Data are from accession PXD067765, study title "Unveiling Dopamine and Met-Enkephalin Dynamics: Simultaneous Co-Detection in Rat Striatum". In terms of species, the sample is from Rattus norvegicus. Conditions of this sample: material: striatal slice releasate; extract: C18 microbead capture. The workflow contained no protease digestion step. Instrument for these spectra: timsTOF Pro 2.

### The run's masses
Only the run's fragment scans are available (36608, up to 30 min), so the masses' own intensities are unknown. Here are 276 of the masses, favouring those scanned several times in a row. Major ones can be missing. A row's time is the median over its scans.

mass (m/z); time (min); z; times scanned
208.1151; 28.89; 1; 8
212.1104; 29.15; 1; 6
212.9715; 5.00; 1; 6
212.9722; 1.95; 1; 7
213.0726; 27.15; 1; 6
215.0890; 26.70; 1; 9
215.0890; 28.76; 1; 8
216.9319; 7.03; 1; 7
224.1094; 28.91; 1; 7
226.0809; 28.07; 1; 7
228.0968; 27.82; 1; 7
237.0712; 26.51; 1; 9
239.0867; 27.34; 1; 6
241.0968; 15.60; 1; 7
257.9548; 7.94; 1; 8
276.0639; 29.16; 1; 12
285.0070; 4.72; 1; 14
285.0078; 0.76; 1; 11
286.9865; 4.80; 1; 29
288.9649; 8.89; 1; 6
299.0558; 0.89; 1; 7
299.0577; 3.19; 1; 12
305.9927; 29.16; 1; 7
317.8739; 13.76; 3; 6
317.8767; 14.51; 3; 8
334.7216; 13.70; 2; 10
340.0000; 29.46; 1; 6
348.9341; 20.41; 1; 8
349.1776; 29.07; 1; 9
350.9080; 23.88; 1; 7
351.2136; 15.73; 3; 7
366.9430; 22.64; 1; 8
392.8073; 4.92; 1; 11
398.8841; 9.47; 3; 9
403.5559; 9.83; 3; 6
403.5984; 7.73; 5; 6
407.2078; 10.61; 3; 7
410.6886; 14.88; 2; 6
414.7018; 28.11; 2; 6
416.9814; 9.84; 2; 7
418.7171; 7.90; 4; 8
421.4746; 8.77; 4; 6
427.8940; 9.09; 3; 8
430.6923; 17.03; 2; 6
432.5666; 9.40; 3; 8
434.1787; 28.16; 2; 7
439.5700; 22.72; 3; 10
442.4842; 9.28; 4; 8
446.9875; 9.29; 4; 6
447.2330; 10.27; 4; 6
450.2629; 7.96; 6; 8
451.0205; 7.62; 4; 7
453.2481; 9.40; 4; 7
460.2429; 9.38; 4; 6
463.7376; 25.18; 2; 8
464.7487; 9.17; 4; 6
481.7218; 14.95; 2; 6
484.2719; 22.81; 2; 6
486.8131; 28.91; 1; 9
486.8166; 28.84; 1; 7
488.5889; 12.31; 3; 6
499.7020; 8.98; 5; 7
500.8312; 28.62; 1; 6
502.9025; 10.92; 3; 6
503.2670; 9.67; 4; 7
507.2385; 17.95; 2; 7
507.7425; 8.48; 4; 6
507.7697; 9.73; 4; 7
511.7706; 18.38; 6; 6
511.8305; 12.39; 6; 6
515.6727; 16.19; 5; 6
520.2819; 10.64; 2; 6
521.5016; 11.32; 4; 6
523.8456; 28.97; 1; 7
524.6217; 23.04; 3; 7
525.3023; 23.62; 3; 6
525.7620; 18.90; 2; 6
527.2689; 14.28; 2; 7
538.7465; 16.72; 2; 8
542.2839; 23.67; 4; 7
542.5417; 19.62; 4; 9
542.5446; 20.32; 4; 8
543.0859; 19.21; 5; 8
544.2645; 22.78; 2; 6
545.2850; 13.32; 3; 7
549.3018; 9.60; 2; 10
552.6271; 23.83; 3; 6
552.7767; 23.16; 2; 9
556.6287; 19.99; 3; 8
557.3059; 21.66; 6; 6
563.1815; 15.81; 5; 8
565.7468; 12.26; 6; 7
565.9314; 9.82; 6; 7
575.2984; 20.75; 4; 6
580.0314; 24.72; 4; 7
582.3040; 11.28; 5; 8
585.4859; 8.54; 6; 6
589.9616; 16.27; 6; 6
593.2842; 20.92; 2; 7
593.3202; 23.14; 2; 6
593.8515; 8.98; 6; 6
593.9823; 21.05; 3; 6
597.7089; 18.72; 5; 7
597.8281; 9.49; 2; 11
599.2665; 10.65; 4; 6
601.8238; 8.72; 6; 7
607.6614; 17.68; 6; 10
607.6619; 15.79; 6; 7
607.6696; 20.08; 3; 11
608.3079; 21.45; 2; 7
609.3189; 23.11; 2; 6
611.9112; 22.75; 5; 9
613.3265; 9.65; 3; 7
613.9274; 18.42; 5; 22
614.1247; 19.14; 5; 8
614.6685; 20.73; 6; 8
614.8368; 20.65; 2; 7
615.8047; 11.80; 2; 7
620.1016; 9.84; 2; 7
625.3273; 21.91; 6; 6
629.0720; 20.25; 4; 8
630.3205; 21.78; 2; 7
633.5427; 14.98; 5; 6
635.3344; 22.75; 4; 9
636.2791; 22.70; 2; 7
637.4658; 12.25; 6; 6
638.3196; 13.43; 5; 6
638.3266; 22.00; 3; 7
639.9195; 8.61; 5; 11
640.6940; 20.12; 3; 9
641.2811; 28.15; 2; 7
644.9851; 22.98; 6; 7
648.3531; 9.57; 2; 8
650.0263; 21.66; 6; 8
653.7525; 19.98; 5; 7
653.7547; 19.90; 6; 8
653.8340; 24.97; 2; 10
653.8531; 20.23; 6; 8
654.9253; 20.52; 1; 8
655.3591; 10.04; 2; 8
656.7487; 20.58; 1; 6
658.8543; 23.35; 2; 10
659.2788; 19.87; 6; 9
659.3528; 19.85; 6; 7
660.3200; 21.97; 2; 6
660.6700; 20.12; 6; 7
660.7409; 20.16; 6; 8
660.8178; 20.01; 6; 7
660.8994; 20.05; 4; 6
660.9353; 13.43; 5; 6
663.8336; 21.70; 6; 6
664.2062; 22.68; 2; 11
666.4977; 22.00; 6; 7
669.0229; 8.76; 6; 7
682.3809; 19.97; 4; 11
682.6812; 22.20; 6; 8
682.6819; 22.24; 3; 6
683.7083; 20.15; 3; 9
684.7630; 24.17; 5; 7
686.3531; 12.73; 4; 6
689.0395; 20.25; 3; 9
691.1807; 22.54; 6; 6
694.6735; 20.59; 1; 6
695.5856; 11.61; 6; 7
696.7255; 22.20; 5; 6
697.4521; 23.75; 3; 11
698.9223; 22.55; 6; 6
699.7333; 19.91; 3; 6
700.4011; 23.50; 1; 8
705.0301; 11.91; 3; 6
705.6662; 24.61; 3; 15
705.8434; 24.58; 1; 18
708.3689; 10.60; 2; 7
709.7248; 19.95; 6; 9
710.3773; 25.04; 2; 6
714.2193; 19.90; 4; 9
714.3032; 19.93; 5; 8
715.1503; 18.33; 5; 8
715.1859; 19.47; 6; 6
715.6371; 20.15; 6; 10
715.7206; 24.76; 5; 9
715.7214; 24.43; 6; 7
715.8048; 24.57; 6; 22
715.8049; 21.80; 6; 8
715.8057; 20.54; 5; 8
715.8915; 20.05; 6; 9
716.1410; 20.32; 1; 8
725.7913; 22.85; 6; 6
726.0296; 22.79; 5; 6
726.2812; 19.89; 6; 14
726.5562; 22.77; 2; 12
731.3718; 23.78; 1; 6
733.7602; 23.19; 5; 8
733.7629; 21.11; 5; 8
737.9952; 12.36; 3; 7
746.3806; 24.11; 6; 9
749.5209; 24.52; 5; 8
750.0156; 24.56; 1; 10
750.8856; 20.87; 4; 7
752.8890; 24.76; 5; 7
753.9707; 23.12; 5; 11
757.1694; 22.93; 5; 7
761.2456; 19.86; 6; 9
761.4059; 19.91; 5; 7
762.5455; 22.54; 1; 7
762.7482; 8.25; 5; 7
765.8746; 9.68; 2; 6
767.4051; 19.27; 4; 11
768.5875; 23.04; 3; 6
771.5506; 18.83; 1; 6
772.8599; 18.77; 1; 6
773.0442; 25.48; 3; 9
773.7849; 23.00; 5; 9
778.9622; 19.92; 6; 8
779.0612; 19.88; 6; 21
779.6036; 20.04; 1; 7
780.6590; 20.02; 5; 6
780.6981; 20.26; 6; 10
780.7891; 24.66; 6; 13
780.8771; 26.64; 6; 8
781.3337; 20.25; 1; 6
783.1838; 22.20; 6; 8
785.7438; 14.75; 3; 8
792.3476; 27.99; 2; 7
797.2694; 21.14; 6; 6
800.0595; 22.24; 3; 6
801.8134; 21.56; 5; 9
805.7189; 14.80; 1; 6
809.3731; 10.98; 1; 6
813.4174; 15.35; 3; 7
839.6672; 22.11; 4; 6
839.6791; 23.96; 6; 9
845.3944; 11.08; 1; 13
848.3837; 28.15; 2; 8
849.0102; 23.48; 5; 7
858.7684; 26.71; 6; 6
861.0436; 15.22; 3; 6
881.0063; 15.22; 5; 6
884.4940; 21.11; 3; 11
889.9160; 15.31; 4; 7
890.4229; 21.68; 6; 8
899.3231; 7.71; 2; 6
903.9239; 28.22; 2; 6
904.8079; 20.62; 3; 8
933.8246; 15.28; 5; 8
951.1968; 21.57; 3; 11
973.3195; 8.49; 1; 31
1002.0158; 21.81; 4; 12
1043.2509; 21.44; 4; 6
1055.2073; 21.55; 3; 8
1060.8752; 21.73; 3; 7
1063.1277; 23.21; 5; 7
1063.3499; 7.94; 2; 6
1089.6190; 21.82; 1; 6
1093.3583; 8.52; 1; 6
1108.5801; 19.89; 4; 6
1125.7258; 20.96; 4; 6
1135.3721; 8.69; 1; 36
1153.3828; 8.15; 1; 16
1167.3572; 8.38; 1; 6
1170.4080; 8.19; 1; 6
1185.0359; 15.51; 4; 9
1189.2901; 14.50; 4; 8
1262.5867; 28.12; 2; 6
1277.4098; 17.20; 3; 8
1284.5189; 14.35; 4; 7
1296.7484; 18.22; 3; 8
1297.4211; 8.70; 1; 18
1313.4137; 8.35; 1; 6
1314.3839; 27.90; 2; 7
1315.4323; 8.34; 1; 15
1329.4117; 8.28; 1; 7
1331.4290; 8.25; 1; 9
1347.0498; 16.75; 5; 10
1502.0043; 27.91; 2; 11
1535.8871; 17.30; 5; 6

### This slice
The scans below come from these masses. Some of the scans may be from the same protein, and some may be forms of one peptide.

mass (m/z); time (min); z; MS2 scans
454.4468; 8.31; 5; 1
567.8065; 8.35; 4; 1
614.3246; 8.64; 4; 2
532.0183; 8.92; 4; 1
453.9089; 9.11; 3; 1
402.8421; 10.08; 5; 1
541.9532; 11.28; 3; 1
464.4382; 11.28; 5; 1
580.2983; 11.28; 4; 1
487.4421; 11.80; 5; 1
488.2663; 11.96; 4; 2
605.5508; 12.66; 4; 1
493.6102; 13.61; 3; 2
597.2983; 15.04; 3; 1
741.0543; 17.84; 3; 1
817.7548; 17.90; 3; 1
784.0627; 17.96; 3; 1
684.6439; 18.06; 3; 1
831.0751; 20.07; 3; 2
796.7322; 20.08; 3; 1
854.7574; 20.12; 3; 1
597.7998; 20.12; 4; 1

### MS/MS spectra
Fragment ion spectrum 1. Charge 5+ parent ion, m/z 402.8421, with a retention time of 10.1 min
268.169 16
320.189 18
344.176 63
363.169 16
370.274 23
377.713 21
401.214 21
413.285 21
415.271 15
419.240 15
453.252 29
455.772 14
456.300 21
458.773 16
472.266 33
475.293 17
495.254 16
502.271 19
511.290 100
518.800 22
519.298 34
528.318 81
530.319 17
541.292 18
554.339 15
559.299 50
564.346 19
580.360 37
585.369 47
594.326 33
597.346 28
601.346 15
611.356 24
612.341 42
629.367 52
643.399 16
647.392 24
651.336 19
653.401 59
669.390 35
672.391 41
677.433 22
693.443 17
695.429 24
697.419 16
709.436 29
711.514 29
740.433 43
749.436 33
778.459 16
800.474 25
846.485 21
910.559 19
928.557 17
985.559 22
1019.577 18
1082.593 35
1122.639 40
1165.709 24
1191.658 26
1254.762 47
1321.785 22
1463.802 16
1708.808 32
Peak identities:
y3 +PDL	344.18
y4 +K	472.27
y5 +S	559.30
y6 +L	672.39
y7 +K	800.47
y8 +K	928.56
b3 +KRK	413.29
b4 +D	528.32
b5 +T	629.37
b9	1082.59
y5-H2O	541.29
y8-H2O	910.56
y8-H2O(2+)	455.77
b2-NH3	268.17
b4-NH3	511.29
b5-H2O	611.36
b5-NH3	612.34
b6-NH3	740.43
b7-NH3(2+)	419.24
b10-NH3(2+)	597.35
b11-NH3	1321.79
internal KKL	370.27
internal PEVKKL	695.43
First choice: KRKDTKPEVKKLSKPDL
Estimated probability: 0.99

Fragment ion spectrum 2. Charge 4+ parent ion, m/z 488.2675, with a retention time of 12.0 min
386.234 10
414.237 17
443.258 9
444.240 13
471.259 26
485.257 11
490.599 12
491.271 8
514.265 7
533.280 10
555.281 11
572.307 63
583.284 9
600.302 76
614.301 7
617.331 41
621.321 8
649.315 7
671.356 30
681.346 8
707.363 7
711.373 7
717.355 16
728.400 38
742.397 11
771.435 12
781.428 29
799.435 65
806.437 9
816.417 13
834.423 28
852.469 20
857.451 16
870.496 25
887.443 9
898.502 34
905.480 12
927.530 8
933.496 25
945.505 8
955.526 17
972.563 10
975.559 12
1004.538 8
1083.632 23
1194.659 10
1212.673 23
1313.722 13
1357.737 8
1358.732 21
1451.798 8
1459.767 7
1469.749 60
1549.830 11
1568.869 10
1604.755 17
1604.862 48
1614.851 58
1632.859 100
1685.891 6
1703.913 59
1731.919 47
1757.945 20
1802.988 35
Peak identities:
b4	414.24
b5 +G	471.26
b6 +E	600.30
b7 +K	728.40
b8 +A	799.44
b9 +V	898.50
b10 +G	955.53
b11 +K	1083.63
b12 +E	1212.67
b13(2+) +E	671.36
b14(3+) +K	490.60
b15 +Y	1632.86
b16 +V	1731.92
b6-NH3	583.28
b7-NH3	711.37
b8-H2O	781.43
b12-H2O	1194.66
b14-H2O	1451.80
b15-H2O	1614.85
b16-H2O(2+)	857.45
a6	572.31
a8	771.44
a9	870.50
a10	927.53
a15	1604.86
a16	1703.91
First choice: RGLSGEKAVGKEEKYVVT
Estimated probability: 0.99

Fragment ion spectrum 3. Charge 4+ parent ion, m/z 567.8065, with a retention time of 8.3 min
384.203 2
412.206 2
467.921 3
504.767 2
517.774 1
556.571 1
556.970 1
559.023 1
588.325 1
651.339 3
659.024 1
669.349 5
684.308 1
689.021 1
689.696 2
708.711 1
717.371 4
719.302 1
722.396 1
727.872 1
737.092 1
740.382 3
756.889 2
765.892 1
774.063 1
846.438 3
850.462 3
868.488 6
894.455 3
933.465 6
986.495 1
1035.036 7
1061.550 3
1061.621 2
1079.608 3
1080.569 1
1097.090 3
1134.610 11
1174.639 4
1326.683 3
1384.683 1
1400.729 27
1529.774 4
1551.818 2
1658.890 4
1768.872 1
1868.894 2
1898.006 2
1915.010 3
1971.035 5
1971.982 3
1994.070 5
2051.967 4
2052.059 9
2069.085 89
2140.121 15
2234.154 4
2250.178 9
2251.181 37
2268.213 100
Peak identities:
y6	717.37
y7 +E	846.44
y8 +S	933.47
y9 +K	1061.55
y10 +L	1174.64
y12 +PE	1400.73
y13 +E	1529.77
y16 +KEK	1915.01
y17 +G	1971.98
y17(2+)	986.50
y18 +P	2069.09
y18(2+)	1035.04
y19 +A	2140.12
b8	868.49
b14	1551.82
b18(3+)	689.02
b19(2+) +K	1097.09
y13-NH3(2+)	756.89
y15-H2O	1768.87
y16-NH3	1898.01
y18-NH3	2052.06
b7-NH3	722.40
b8-H2O	850.46
precursor(2+)	1134.61
precursor	2268.21
internal PGKEKE	669.35
First choice: KAPGKEKEPELKSETRQQKG
Estimated probability: 0.99

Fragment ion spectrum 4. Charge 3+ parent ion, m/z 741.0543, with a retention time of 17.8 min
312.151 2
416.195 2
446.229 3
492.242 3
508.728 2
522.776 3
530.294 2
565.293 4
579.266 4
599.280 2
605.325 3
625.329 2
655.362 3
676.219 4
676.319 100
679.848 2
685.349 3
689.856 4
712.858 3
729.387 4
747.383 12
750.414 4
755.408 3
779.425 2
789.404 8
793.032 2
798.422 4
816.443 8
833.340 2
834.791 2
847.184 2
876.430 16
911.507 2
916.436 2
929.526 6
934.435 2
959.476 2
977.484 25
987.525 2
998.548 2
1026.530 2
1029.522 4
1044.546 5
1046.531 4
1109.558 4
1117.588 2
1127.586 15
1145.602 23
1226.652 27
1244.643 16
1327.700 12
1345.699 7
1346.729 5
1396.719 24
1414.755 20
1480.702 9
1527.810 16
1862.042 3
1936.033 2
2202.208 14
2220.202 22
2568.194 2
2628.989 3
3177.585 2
Peak identities:
y4	492.24
y5 +S	579.27
y6 +P	676.32
y7 +I	789.40
y8 +S	876.43
y9 +T	977.48
y20(2+)	1046.53
b8	816.44
b9 +L	929.53
b10 +D	1044.55
b10(2+)	522.78
b11 +T	1145.60
b12 +V	1244.64
b13 +T	1345.70
y9-H2O	959.48
y19-NH3(2+)	987.53
b7-H2O	685.35
b8-H2O	798.42
b9-H2O	911.51
b10-H2O	1026.53
b11-H2O	1127.59
b12-H2O	1226.65
b13-H2O	1327.70
b14-H2O	1414.76
b15-H2O	1527.81
a11	1117.59
First choice: ETGKSSLLLDTVTSIPSSRTE
Estimated probability: 0.99

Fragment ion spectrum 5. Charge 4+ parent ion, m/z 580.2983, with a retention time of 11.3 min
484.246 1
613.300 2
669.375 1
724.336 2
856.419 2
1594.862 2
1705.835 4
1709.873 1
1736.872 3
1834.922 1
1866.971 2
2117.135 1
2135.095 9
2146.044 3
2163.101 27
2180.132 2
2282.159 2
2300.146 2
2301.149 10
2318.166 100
Peak identities:
y6	724.34
y15	1834.92
b4	484.25
b5 +E	613.30
b7 +KD	856.42
b11(2+)	669.38
b13 +QE	1594.86
b14 +D	1709.87
b18	2163.10
b18-NH3	2146.04
a18	2135.10
precursor	2318.17
First choice: RTPEEKDRILVQEDRAPEH
Estimated probability: 0.90

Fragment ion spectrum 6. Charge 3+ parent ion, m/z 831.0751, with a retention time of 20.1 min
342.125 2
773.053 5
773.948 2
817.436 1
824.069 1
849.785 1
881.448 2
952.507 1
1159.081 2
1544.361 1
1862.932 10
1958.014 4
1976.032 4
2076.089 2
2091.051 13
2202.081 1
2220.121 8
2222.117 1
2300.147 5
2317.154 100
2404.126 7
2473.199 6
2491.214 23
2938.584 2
Peak identities:
y13(2+)	817.44
y14(2+) +Q	881.45
y15 +T	1862.93
y16 +L	1976.03
y17 +D	2091.05
y18 +E	2220.12
y19 +P	2317.15
y19(2+)	1159.08
y19(3+)	773.05
y20 +S	2404.13
y16-H2O	1958.01
y18-H2O	2202.08
y19-NH3	2300.15
precursor	2491.21
internal PED	342.13
First choice: SSPEDLTQDFEELKREERGLL
Estimated probability: 0.90

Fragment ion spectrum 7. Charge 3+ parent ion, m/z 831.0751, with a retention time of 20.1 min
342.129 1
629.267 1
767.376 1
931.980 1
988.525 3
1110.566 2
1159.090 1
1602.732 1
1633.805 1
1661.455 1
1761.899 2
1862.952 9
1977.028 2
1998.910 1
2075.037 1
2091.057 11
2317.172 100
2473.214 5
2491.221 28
The same precursor as scan 6 and at about the same time. Shared peaks include that scan's y15, y17, y19 and y19(2+).
Peak identities:
y13	1633.81
y14 +Q	1761.90
y15 +T	1862.95
y15(2+)	931.98
y16(2+) +L	988.53
y17 +D	2091.06
y18(2+) +E	1110.57
y19 +P	2317.17
y19(2+)	1159.09
b6	629.27
b14-NH3	1602.73
precursor	2491.22
internal PED	342.13
First choice: SSPEDLTQDFEELKREERGLL
Estimated probability: 0.90

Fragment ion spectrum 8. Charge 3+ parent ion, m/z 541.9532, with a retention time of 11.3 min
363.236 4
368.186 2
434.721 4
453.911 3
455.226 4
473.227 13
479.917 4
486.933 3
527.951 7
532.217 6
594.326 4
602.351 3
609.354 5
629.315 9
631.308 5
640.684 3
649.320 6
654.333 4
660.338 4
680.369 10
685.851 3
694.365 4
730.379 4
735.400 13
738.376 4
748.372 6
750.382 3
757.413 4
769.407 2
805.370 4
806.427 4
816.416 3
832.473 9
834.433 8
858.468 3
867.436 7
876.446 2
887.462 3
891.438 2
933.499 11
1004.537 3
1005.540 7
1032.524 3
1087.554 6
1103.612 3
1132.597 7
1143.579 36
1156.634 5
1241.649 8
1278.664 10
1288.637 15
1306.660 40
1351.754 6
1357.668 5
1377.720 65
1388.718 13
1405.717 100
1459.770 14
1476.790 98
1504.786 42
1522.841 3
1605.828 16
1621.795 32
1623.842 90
Compared with scan 2, this peptide measures about 326.20 Da lighter. Shifted by that mass: scan 2's b8 to 473.23 (b5 here), b10 to 629.32 (b7 here), b11 to 757.41 (b8 here), b15 to 1306.66 (b12 here), b16 to 1405.72 (b13 here).
Peak identities:
y5	609.35
y7 +EE	867.44
b5	473.23
b7 +VG	629.32
b8 +K	757.41
b11 +EEK	1143.58
b12 +Y	1306.66
b13 +V	1405.72
b14 +V	1504.79
b5-H2O	455.23
b9-H2O(2+)	434.72
b12-H2O	1288.64
b13-NH3	1388.72
b13-H2O(2+)	694.37
a12	1278.66
a13	1377.72
a14	1476.79
precursor	1623.84
First choice: SGEKAVGKEEKYVVT
Estimated probability: 0.99

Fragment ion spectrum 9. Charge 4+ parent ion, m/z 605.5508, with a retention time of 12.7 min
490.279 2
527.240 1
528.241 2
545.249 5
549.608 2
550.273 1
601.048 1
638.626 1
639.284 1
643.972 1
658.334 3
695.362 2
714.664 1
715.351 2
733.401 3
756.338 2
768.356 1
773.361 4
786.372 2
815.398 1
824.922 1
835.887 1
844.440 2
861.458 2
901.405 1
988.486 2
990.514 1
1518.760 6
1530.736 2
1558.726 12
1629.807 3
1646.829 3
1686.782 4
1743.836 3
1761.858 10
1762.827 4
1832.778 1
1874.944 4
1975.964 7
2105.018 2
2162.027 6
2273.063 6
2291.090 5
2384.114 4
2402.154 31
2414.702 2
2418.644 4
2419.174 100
Peak identities:
y4	490.28
y6 +KD	733.40
y7 +Q	861.46
y8 +E	990.51
y12(2+)	695.36
y13 +E	1518.76
y14 +Q	1646.83
y14(3+)	549.61
y15 +D	1761.86
y16 +L	1874.94
y17 +T	1975.96
y17(2+)	988.49
y18 +E	2105.02
y19 +G	2162.03
y20 +E	2291.09
b5	545.25
b6 +L	658.33
b7 +D	773.36
b8 +Q	901.41
b13(2+)	715.35
b14 +E	1558.73
b15 +Q	1686.78
b17(3+) +KD	643.97
b20 +ETL	2273.06
y7-NH3	844.44
y14-NH3	1629.81
y14-NH3(2+)	815.40
y15-H2O	1743.84
b5-H2O	527.24
b7-NH3	756.34
a14	1530.74
precursor-H2O(4+)	601.05
precursor	2419.17
First choice: KEGETLDQEARTAEQKDETLK
Estimated probability: 0.99

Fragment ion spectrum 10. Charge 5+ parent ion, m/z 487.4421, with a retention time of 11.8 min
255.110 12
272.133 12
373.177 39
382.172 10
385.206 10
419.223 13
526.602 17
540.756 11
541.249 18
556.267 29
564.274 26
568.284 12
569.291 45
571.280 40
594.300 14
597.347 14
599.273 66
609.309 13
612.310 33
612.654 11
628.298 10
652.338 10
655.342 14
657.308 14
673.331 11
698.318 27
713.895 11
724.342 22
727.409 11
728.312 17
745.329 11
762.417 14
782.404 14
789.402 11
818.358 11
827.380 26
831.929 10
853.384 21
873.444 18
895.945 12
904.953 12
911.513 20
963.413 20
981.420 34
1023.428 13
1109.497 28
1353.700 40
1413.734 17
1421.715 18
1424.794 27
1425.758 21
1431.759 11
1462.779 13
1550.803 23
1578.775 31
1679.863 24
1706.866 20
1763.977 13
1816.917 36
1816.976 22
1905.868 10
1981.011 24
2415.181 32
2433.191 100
Peak identities:
y3 +PEH	382.17
y5 +RA	609.31
y6 +D	724.34
y7 +E	853.38
y8 +Q	981.42
y9(2+) +V	540.76
y12 +RIL	1462.78
y13(2+) +D	789.40
y13(3+)	526.60
y14(3+) +K	569.29
y15(3+) +E	612.31
y16(3+) +E	655.34
b2 +DR	272.13
b3 +T	373.18
b5 +PE	599.27
b6 +E	728.31
b9(2+) +KDR	564.27
b11 +IL	1353.70
b16	1981.01
y8-H2O	963.41
y15-H2O	1816.92
b2-NH3	255.11
b9-H2O	1109.50
b13-NH3(2+)	782.40
a5	571.28
precursor	2433.19
y15(3+) isotope	612.65
First choice: DRTPEEKDRILVQEDRAPEH
Estimated probability: 0.99

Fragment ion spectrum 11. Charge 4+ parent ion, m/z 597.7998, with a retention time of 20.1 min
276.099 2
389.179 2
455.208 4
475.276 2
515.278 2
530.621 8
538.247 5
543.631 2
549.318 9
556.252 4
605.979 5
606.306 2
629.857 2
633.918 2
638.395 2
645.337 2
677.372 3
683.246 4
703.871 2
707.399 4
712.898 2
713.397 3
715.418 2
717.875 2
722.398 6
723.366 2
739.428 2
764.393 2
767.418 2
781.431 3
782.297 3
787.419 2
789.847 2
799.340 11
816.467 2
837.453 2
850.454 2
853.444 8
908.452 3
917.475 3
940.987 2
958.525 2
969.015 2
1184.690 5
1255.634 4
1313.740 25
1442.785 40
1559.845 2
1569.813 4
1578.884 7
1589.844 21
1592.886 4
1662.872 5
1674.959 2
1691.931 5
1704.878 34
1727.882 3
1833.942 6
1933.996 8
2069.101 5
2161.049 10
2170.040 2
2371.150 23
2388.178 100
Peak identities:
y7	787.42
y10 +LKR	1184.69
y11 +E	1313.74
y12 +E	1442.79
y13 +F	1589.84
y13(3+)	530.62
y14 +D	1704.88
y16 +TQ	1934.00
y16(3+)	645.34
y19(3+) +EDL	764.39
b4	455.21
b5 +T	556.25
b7 +QD	799.34
y12-H2O(2+)	712.90
y12-NH3(2+)	713.40
y15-NH3(2+)	908.45
b5-H2O	538.25
b7-NH3	782.30
precursor	2388.18
First choice: PEDLTQDFEELKREERGLLA
Estimated probability: 0.99

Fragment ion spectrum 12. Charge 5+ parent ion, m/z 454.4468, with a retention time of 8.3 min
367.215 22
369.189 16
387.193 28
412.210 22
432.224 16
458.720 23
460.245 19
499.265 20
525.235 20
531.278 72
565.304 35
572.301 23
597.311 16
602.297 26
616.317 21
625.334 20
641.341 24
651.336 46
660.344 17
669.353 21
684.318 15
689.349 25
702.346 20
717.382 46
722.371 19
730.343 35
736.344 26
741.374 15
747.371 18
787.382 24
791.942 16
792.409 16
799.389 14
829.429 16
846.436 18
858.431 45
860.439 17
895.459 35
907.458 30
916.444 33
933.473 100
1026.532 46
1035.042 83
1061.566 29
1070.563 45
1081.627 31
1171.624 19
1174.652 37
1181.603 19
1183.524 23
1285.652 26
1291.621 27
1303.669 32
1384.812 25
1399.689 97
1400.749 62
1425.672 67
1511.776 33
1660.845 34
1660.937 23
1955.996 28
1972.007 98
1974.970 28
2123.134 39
Same neutral mass as scan 3, in a different charge state and at about the same time. Recurring here: that scan's y6, y7, y8, y9, y10, y12, y17 and y18(2+).
Peak identities:
y4	460.25
y6 +TR	717.38
y7 +E	846.44
y8 +S	933.47
y9 +K	1061.57
y9(2+)	531.28
y10 +L	1174.65
y11 +E	1303.67
y12 +P	1400.75
y14(2+) +KE	829.43
y17 +GKE	1972.01
y18(2+) +P	1035.04
y19(2+) +A	1070.56
y8-NH3	916.44
y8-NH3(2+)	458.72
y11-H2O	1285.65
y13-H2O	1511.78
y18-NH3(2+)	1026.53
y19-NH3	2123.13
internal ETR-H2O	369.19
internal ETR	387.19
internal PGKE	412.21
internal PGKEKE	669.35
First choice: KAPGKEKEPELKSETRQQKG
Estimated probability: 0.99

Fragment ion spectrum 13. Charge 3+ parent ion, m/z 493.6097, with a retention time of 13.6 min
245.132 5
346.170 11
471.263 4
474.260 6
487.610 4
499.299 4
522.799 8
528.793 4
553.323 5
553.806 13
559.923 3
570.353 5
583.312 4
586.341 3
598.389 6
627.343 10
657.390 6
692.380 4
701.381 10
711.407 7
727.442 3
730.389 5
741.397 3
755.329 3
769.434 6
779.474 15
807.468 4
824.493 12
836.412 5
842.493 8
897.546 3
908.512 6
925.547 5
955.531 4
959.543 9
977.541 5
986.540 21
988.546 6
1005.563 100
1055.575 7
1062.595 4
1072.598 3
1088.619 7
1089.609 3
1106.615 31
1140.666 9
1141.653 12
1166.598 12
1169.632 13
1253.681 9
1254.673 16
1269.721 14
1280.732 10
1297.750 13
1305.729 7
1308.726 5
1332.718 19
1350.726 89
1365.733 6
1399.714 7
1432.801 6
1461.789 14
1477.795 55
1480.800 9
Peak identities:
y6	779.47
y7 +E	908.51
y8 +P	1005.56
y9 +T	1106.62
y9(2+)	553.81
y10 +F	1253.68
y10(2+)	627.34
y11 +P	1350.73
b4	474.26
b8	955.53
b11 +KTL	1297.75
y8-NH3	988.55
y9-H2O	1088.62
y11-H2O	1332.72
b11-NH3	1280.73
precursor-H2O(3+)	487.61
internal PFT	346.17
internal PEVRKT	711.41
y9-H2O isotope	1089.61
First choice: KPFTPEVRKTLY
Estimated probability: 0.99

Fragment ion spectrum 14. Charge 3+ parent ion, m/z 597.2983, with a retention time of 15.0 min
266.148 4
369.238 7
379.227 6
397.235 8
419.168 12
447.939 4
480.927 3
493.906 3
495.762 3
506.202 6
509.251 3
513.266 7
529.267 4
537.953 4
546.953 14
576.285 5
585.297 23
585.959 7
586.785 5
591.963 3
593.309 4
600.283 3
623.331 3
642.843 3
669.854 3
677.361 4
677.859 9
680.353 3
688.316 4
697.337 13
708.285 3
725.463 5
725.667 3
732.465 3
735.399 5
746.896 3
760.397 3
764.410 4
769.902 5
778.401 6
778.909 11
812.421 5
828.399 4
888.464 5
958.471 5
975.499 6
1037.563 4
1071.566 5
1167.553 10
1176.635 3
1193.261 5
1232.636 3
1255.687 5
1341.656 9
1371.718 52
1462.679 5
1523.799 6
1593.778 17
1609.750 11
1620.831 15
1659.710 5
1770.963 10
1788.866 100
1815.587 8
Peak identities:
y4	419.17
y5 +S	506.20
y11	1167.55
y13(2+) +PE	697.34
y15 +SI	1593.78
b4	397.24
b6 +PE	623.33
b11(2+)	593.31
b12(2+) +V	642.84
b13 +S	1371.72
b15(2+) +PS	778.40
y7-H2O	688.32
b3-H2O	266.15
b4-H2O	379.23
b13-H2O(2+)	677.36
b13-NH3(2+)	677.86
b15-NH3(2+)	769.90
a4	369.24
First choice: PVSIPEPHRATVSPSTD
Estimated probability: 0.90

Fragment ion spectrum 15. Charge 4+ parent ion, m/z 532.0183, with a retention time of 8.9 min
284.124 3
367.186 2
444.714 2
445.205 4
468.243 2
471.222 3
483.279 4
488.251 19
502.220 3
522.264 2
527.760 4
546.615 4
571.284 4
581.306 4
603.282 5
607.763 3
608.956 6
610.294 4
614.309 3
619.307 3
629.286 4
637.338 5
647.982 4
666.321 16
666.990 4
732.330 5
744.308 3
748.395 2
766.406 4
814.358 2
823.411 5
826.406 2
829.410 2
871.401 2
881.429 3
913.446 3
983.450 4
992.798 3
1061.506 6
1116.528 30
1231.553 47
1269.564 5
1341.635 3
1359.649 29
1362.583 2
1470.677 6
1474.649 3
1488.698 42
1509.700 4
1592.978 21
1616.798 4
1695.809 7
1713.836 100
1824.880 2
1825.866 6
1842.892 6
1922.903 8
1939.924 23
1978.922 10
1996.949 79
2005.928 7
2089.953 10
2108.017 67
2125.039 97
Peak identities:
y4	488.25
y5 +D	603.28
y6 +E	732.33
y7(2+) +R	444.71
y8(2+) +D	502.22
y9 +L	1116.53
y10 +D	1231.55
y11 +K	1359.65
y12 +E	1488.70
y13 +K	1616.80
y14 +P	1713.84
y15 +E	1842.89
y16 +P	1939.92
y17 +G	1996.95
y17(3+)	666.32
b7	766.41
b11(2+)	619.31
b14(3+) +RED	546.62
y4-NH3	471.22
y7-NH3	871.40
y10-NH3(2+)	607.76
y11-H2O	1341.64
y12-H2O	1470.68
y14-H2O	1695.81
y15-H2O	1824.88
y15-NH3	1825.87
y15-NH3(2+)	913.45
y16-NH3	1922.90
y17-H2O	1978.92
b7-H2O	748.40
precursor-NH3(4+)	527.76
precursor	2125.04
internal GPE	284.12
First choice: KGPEPKEKDLDREDQGQR
Estimated probability: 0.99

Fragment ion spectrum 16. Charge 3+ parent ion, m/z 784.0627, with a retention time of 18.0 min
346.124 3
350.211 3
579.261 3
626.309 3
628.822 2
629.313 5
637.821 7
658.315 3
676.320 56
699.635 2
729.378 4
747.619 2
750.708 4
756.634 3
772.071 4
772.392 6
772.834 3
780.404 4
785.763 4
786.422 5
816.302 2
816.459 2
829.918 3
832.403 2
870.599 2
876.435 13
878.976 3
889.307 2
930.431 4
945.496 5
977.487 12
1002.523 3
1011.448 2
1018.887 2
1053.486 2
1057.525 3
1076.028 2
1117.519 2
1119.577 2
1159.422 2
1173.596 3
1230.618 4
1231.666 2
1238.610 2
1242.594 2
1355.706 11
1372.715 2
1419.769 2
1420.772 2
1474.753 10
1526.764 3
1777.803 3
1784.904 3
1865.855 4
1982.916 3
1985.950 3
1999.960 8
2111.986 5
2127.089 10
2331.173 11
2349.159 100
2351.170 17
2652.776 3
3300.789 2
Relative to scan 4, the neutral mass is about 129.03 Da heavier. Recurring here: that scan's y5, y6, y8 and y9. Shifted by that mass: scan 4's b10 to 1173.60 (b11 here), b13 to 1474.75 (b14 here).
Peak identities:
y5	579.26
y6 +P	676.32
y8 +SI	876.44
y9 +T	977.49
y15(2+)	816.46
b8	832.40
b9 +L	945.50
b11 +LD	1173.60
b12(2+) +T	637.82
b14 +VT	1474.75
y6-H2O	658.32
y7-NH3	772.39
b12-H2O(2+)	628.82
b12-NH3(2+)	629.31
b13-H2O	1355.71
b14-NH3(2+)	729.38
First choice: EETGKSSLLLDTVTSIPSSRTE
Estimated probability: 0.90

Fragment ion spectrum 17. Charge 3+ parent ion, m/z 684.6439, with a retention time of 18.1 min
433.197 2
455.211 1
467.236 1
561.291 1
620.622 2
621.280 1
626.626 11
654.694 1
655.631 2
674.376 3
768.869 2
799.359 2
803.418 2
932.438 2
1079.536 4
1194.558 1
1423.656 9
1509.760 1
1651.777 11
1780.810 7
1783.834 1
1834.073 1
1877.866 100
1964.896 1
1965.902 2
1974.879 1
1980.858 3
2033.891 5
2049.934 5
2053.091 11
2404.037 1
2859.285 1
Relative to scan 6, this peptide measures about 439.29 Da lighter. Moved by the same mass, divided by the ion's charge: that scan's y15 to 1423.66 (y11 here), y17 to 1651.78 (y13 here), y18 to 1780.81 (y14 here), y19 to 1877.87 (y15 here), y19(3+) to 626.63 (y15(3+) here).
Peak identities:
y3 +REE	433.20
y4 +K	561.29
y5 +L	674.38
y6 +E	803.42
y7 +E	932.44
y8 +F	1079.54
y9 +D	1194.56
y11 +TQ	1423.66
y12(2+) +L	768.87
y13 +D	1651.78
y14 +E	1780.81
y15 +P	1877.87
y15(3+)	626.63
y16 +S	1964.90
y16(3+)	655.63
internal PEDL	455.21
y16 isotope	1965.90
First choice: SSPEDLTQDFEELKREE
Estimated probability: 0.99

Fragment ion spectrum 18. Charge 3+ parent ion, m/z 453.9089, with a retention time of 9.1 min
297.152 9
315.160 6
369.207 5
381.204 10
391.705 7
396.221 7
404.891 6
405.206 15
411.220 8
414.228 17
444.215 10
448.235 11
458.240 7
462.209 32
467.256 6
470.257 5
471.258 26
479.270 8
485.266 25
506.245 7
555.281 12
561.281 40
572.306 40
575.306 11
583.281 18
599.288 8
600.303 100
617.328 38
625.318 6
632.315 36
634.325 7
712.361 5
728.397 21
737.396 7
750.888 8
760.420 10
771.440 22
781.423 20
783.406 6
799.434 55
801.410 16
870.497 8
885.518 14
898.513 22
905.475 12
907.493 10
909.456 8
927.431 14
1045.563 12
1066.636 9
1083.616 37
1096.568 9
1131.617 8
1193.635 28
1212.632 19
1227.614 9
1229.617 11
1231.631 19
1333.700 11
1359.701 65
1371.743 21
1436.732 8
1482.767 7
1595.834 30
Against scan 2, this peptide measures about 590.34 Da lighter. Recurring here: scan 2's b4, b5, b6, b7, b8, b9 and b11.
Peak identities:
y3 +KEE	405.21
y4 +G	462.21
y5 +V	561.28
y6 +A	632.32
y7 +K	760.42
b4	414.23
b5 +G	471.26
b6 +E	600.30
b7 +K	728.40
b8 +A	799.43
b9 +V	898.51
b11 +GK	1083.62
b12 +E	1212.63
y4-H2O	444.22
b4-H2O	396.22
b6-NH3	583.28
b8-H2O	781.42
b8-NH3(2+)	391.71
a6	572.31
a8	771.44
a9	870.50
precursor-NH3(3+)	448.24
precursor	1359.70
internal GEK-H2O	297.15
internal GEK	315.16
First choice: RGLSGEKAVGKEE
Estimated probability: 0.99

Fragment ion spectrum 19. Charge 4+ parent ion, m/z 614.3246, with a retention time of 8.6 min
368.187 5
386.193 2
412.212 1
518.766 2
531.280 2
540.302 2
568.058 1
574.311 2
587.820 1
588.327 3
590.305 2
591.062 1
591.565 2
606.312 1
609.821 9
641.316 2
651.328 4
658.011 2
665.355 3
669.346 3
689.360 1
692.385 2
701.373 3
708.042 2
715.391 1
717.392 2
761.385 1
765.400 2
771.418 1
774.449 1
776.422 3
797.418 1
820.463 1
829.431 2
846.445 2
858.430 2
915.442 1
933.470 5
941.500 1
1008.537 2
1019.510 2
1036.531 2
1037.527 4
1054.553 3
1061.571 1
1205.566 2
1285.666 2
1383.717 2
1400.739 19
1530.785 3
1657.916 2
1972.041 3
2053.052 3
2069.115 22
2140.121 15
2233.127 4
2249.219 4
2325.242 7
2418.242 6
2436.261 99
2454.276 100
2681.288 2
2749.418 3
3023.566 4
Against scan 12, the neutral mass is about 186.07 Da heavier. The peaks in common include that scan's y6, y7, y8, y9, y9(2+), y12, y14(2+) and y17.
Peak identities:
y6	717.39
y7 +E	846.45
y8 +S	933.47
y9 +K	1061.57
y9(2+)	531.28
y10(2+) +L	587.82
y12 +PE	1400.74
y13(2+) +E	765.40
y14 +K	1657.92
y14(2+)	829.43
y17 +GKE	1972.04
y17(3+)	658.01
y18 +P	2069.12
y19 +A	2140.12
y21 +GK	2325.24
b4	386.19
b8	797.42
b10 +KE	1054.55
y8-H2O	915.44
y11-H2O	1285.67
y12-NH3	1383.72
y12-NH3(2+)	692.39
y14-H2O(2+)	820.46
b4-H2O	368.19
b7-NH3	651.33
b10-H2O	1036.53
b10-NH3	1037.53
b10-H2O(2+)	518.77
b20-H2O	2233.13
precursor-H2O(4+)	609.82
precursor	2454.28
internal PGKE	412.21
internal PGKEKE	669.35
First choice: EGKAPGKEKEPELKSETRQQKG
Estimated probability: 0.99

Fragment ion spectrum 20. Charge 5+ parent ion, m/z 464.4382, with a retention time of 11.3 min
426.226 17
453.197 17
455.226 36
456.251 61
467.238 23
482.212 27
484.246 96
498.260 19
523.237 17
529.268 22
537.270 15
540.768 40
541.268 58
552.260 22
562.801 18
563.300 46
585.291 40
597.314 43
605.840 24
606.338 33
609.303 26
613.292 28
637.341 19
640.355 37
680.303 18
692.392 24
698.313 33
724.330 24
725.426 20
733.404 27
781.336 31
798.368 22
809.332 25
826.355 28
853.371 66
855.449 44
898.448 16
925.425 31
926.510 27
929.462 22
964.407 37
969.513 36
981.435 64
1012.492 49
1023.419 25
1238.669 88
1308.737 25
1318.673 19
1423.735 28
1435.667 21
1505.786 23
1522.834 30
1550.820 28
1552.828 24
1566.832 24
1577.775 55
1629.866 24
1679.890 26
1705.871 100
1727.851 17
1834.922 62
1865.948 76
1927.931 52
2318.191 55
The same neutral mass as scan 5, in a different charge state and at about the same time. Shared peaks include scan 5's b4, b5, y6 and y15.
Peak identities:
y4	453.20
y5 +R	609.30
y6 +D	724.33
y7 +E	853.37
y8 +Q	981.44
y9(2+) +V	540.77
y10(2+) +L	597.31
y13 +DRI	1577.78
y14 +K	1705.87
y15 +E	1834.92
b4	484.25
b5 +E	613.29
b8 +KDR	1012.49
b9(2+) +I	563.30
b10 +L	1238.67
b12(2+) +VQ	733.40
b14(2+) +ED	855.45
b15 +R	1865.95
y8-NH3	964.41
y8-H2O(2+)	482.21
b4-NH3	467.24
b8-NH3(2+)	498.26
a4	456.25
a5	585.29
internal EKDR	529.27
First choice: RTPEEKDRILVQEDRAPEH
Estimated probability: 0.99

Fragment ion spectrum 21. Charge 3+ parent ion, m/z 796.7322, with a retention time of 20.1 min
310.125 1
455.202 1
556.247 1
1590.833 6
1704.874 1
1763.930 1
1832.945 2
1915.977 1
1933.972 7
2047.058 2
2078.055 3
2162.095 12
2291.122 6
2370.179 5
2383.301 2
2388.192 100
The same neutral mass as scan 11, in a different charge state and at about the same time. Shared peaks include that scan's b4, b5, y14 and y16.
Peak identities:
y14	1704.87
y15 +Q	1832.95
y16 +T	1933.97
y17 +L	2047.06
y18 +D	2162.10
y19 +E	2291.12
b4	455.20
b5 +T	556.25
y16-H2O	1915.98
precursor	2388.19
First choice: PEDLTQDFEELKREERGLLA
Estimated probability: 0.90

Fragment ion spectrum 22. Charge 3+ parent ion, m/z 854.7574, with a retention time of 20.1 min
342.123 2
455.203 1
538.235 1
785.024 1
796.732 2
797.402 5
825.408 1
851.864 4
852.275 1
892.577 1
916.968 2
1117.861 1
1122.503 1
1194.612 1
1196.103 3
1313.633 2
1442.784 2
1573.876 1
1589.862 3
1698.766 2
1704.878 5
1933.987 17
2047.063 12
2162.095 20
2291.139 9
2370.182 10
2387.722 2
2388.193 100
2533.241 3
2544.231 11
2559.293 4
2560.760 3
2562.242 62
Against scan 6, this peptide measures about 71.05 Da heavier. Shifted by that mass, divided by the ion's charge: that scan's y14(2+) to 916.97 (y15(2+) here), y15 to 1933.99 (y16 here), y16 to 2047.06 (y17 here), y17 to 2162.10 (y18 here), y18 to 2291.14 (y19 here).
Peak identities:
y12	1442.78
y13 +F	1589.86
y14 +D	1704.88
y15(2+) +Q	916.97
y16 +T	1933.99
y17 +L	2047.06
y18 +D	2162.10
y19 +E	2291.14
y20 +P	2388.19
y20(2+)	1194.61
y20(3+)	796.73
y20-H2O	2370.18
precursor	2562.24
internal PED	342.12
First choice: SSPEDLTQDFEELKREERGLLA
Estimated probability: 0.90

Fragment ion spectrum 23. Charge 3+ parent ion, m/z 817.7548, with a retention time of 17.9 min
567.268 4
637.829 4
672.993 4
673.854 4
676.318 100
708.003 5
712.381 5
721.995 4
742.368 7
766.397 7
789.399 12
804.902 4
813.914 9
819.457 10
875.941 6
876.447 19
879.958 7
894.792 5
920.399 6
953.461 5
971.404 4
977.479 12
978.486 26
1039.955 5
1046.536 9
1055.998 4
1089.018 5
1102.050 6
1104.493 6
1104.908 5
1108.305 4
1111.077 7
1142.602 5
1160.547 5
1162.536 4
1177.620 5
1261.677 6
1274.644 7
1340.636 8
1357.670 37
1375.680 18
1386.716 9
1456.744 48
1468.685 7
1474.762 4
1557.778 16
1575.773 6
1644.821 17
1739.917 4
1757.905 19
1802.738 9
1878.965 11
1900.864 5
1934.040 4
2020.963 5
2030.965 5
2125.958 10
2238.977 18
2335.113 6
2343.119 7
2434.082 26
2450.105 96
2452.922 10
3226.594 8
Relative to scan 16, this peptide measures about 101.08 Da heavier. Shared peaks include that scan's y6, y8 and y9. Shifted by that mass: scan 16's b11 to 1274.64 (b12 here).
Peak identities:
y6	676.32
y7 +I	789.40
y8 +S	876.45
y9 +T	977.48
y11 +TV	1177.62
y18	1934.04
y21(2+) +ETG	1111.08
b10	1046.54
b12 +LD	1274.64
b12(2+)	637.83
b13 +T	1375.68
b14 +V	1474.76
b15 +T	1575.77
b21(2+)	1102.05
y11-NH3	1160.55
b11-NH3	1142.60
b13-H2O	1357.67
b14-H2O	1456.74
b15-H2O	1557.78
b16-H2O	1644.82
b17-H2O	1757.91
b17-NH3(2+)	879.96
First choice: TEETGKSSLLLDTVTSIPSSRTE
Estimated probability: 0.90

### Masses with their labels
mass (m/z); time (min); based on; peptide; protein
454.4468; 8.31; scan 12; KAPGKEKEPELKSETRQQKG; Map1a
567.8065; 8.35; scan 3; KAPGKEKEPELKSETRQQKG; Map1a
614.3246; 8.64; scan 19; EGKAPGKEKEPELKSETRQQKG; Map1a
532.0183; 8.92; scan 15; KGPEPKEKDLDREDQGQR; Map1a
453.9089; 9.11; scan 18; RGLSGEKAVGKEE; Map1a
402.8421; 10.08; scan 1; KRKDTKPEVKKLSKPDL; Map1a
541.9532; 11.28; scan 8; SGEKAVGKEEKYVVT; Map1a
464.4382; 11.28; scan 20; RTPEEKDRILVQEDRAPEH; Map1a
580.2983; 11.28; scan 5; RTPEEKDRILVQEDRAPEH; Map1a
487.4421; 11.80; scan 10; DRTPEEKDRILVQEDRAPEH; Map1a
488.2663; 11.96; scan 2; RGLSGEKAVGKEEKYVVT; Map1a
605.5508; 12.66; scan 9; KEGETLDQEARTAEQKDETLK; Map1a
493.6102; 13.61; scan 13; KPFTPEVRKTLY; Map1a
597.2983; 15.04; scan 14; PVSIPEPHRATVSPSTD; Map1a
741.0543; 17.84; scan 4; ETGKSSLLLDTVTSIPSSRTE; Map1a
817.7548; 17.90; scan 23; TEETGKSSLLLDTVTSIPSSRTE; Map1a
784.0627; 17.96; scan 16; EETGKSSLLLDTVTSIPSSRTE; Map1a
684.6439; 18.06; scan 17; SSPEDLTQDFEELKREE; Map1a
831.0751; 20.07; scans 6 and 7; SSPEDLTQDFEELKREERGLL; Map1a
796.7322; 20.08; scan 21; PEDLTQDFEELKREERGLLA; Map1a
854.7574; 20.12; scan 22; SSPEDLTQDFEELKREERGLLA; Map1a
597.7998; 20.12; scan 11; PEDLTQDFEELKREERGLLA; Map1a

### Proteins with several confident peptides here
- Scans 1, 2, 3, 4, 5, 6, 7, 8, 9, 10, 11, 12, 13, 14, 15, 16, 17, 18, 19, 20, 21, 22 and 23: 19 peptides of Microtubule-associated protein 1A (Map1a, P34926). These scans cover residues 448-476, 526-547, 857-879, 928-945, 1240-1256, 1318-1339, 1394-1411, 1458-1477 and 1520-1540 of its 2774 residues.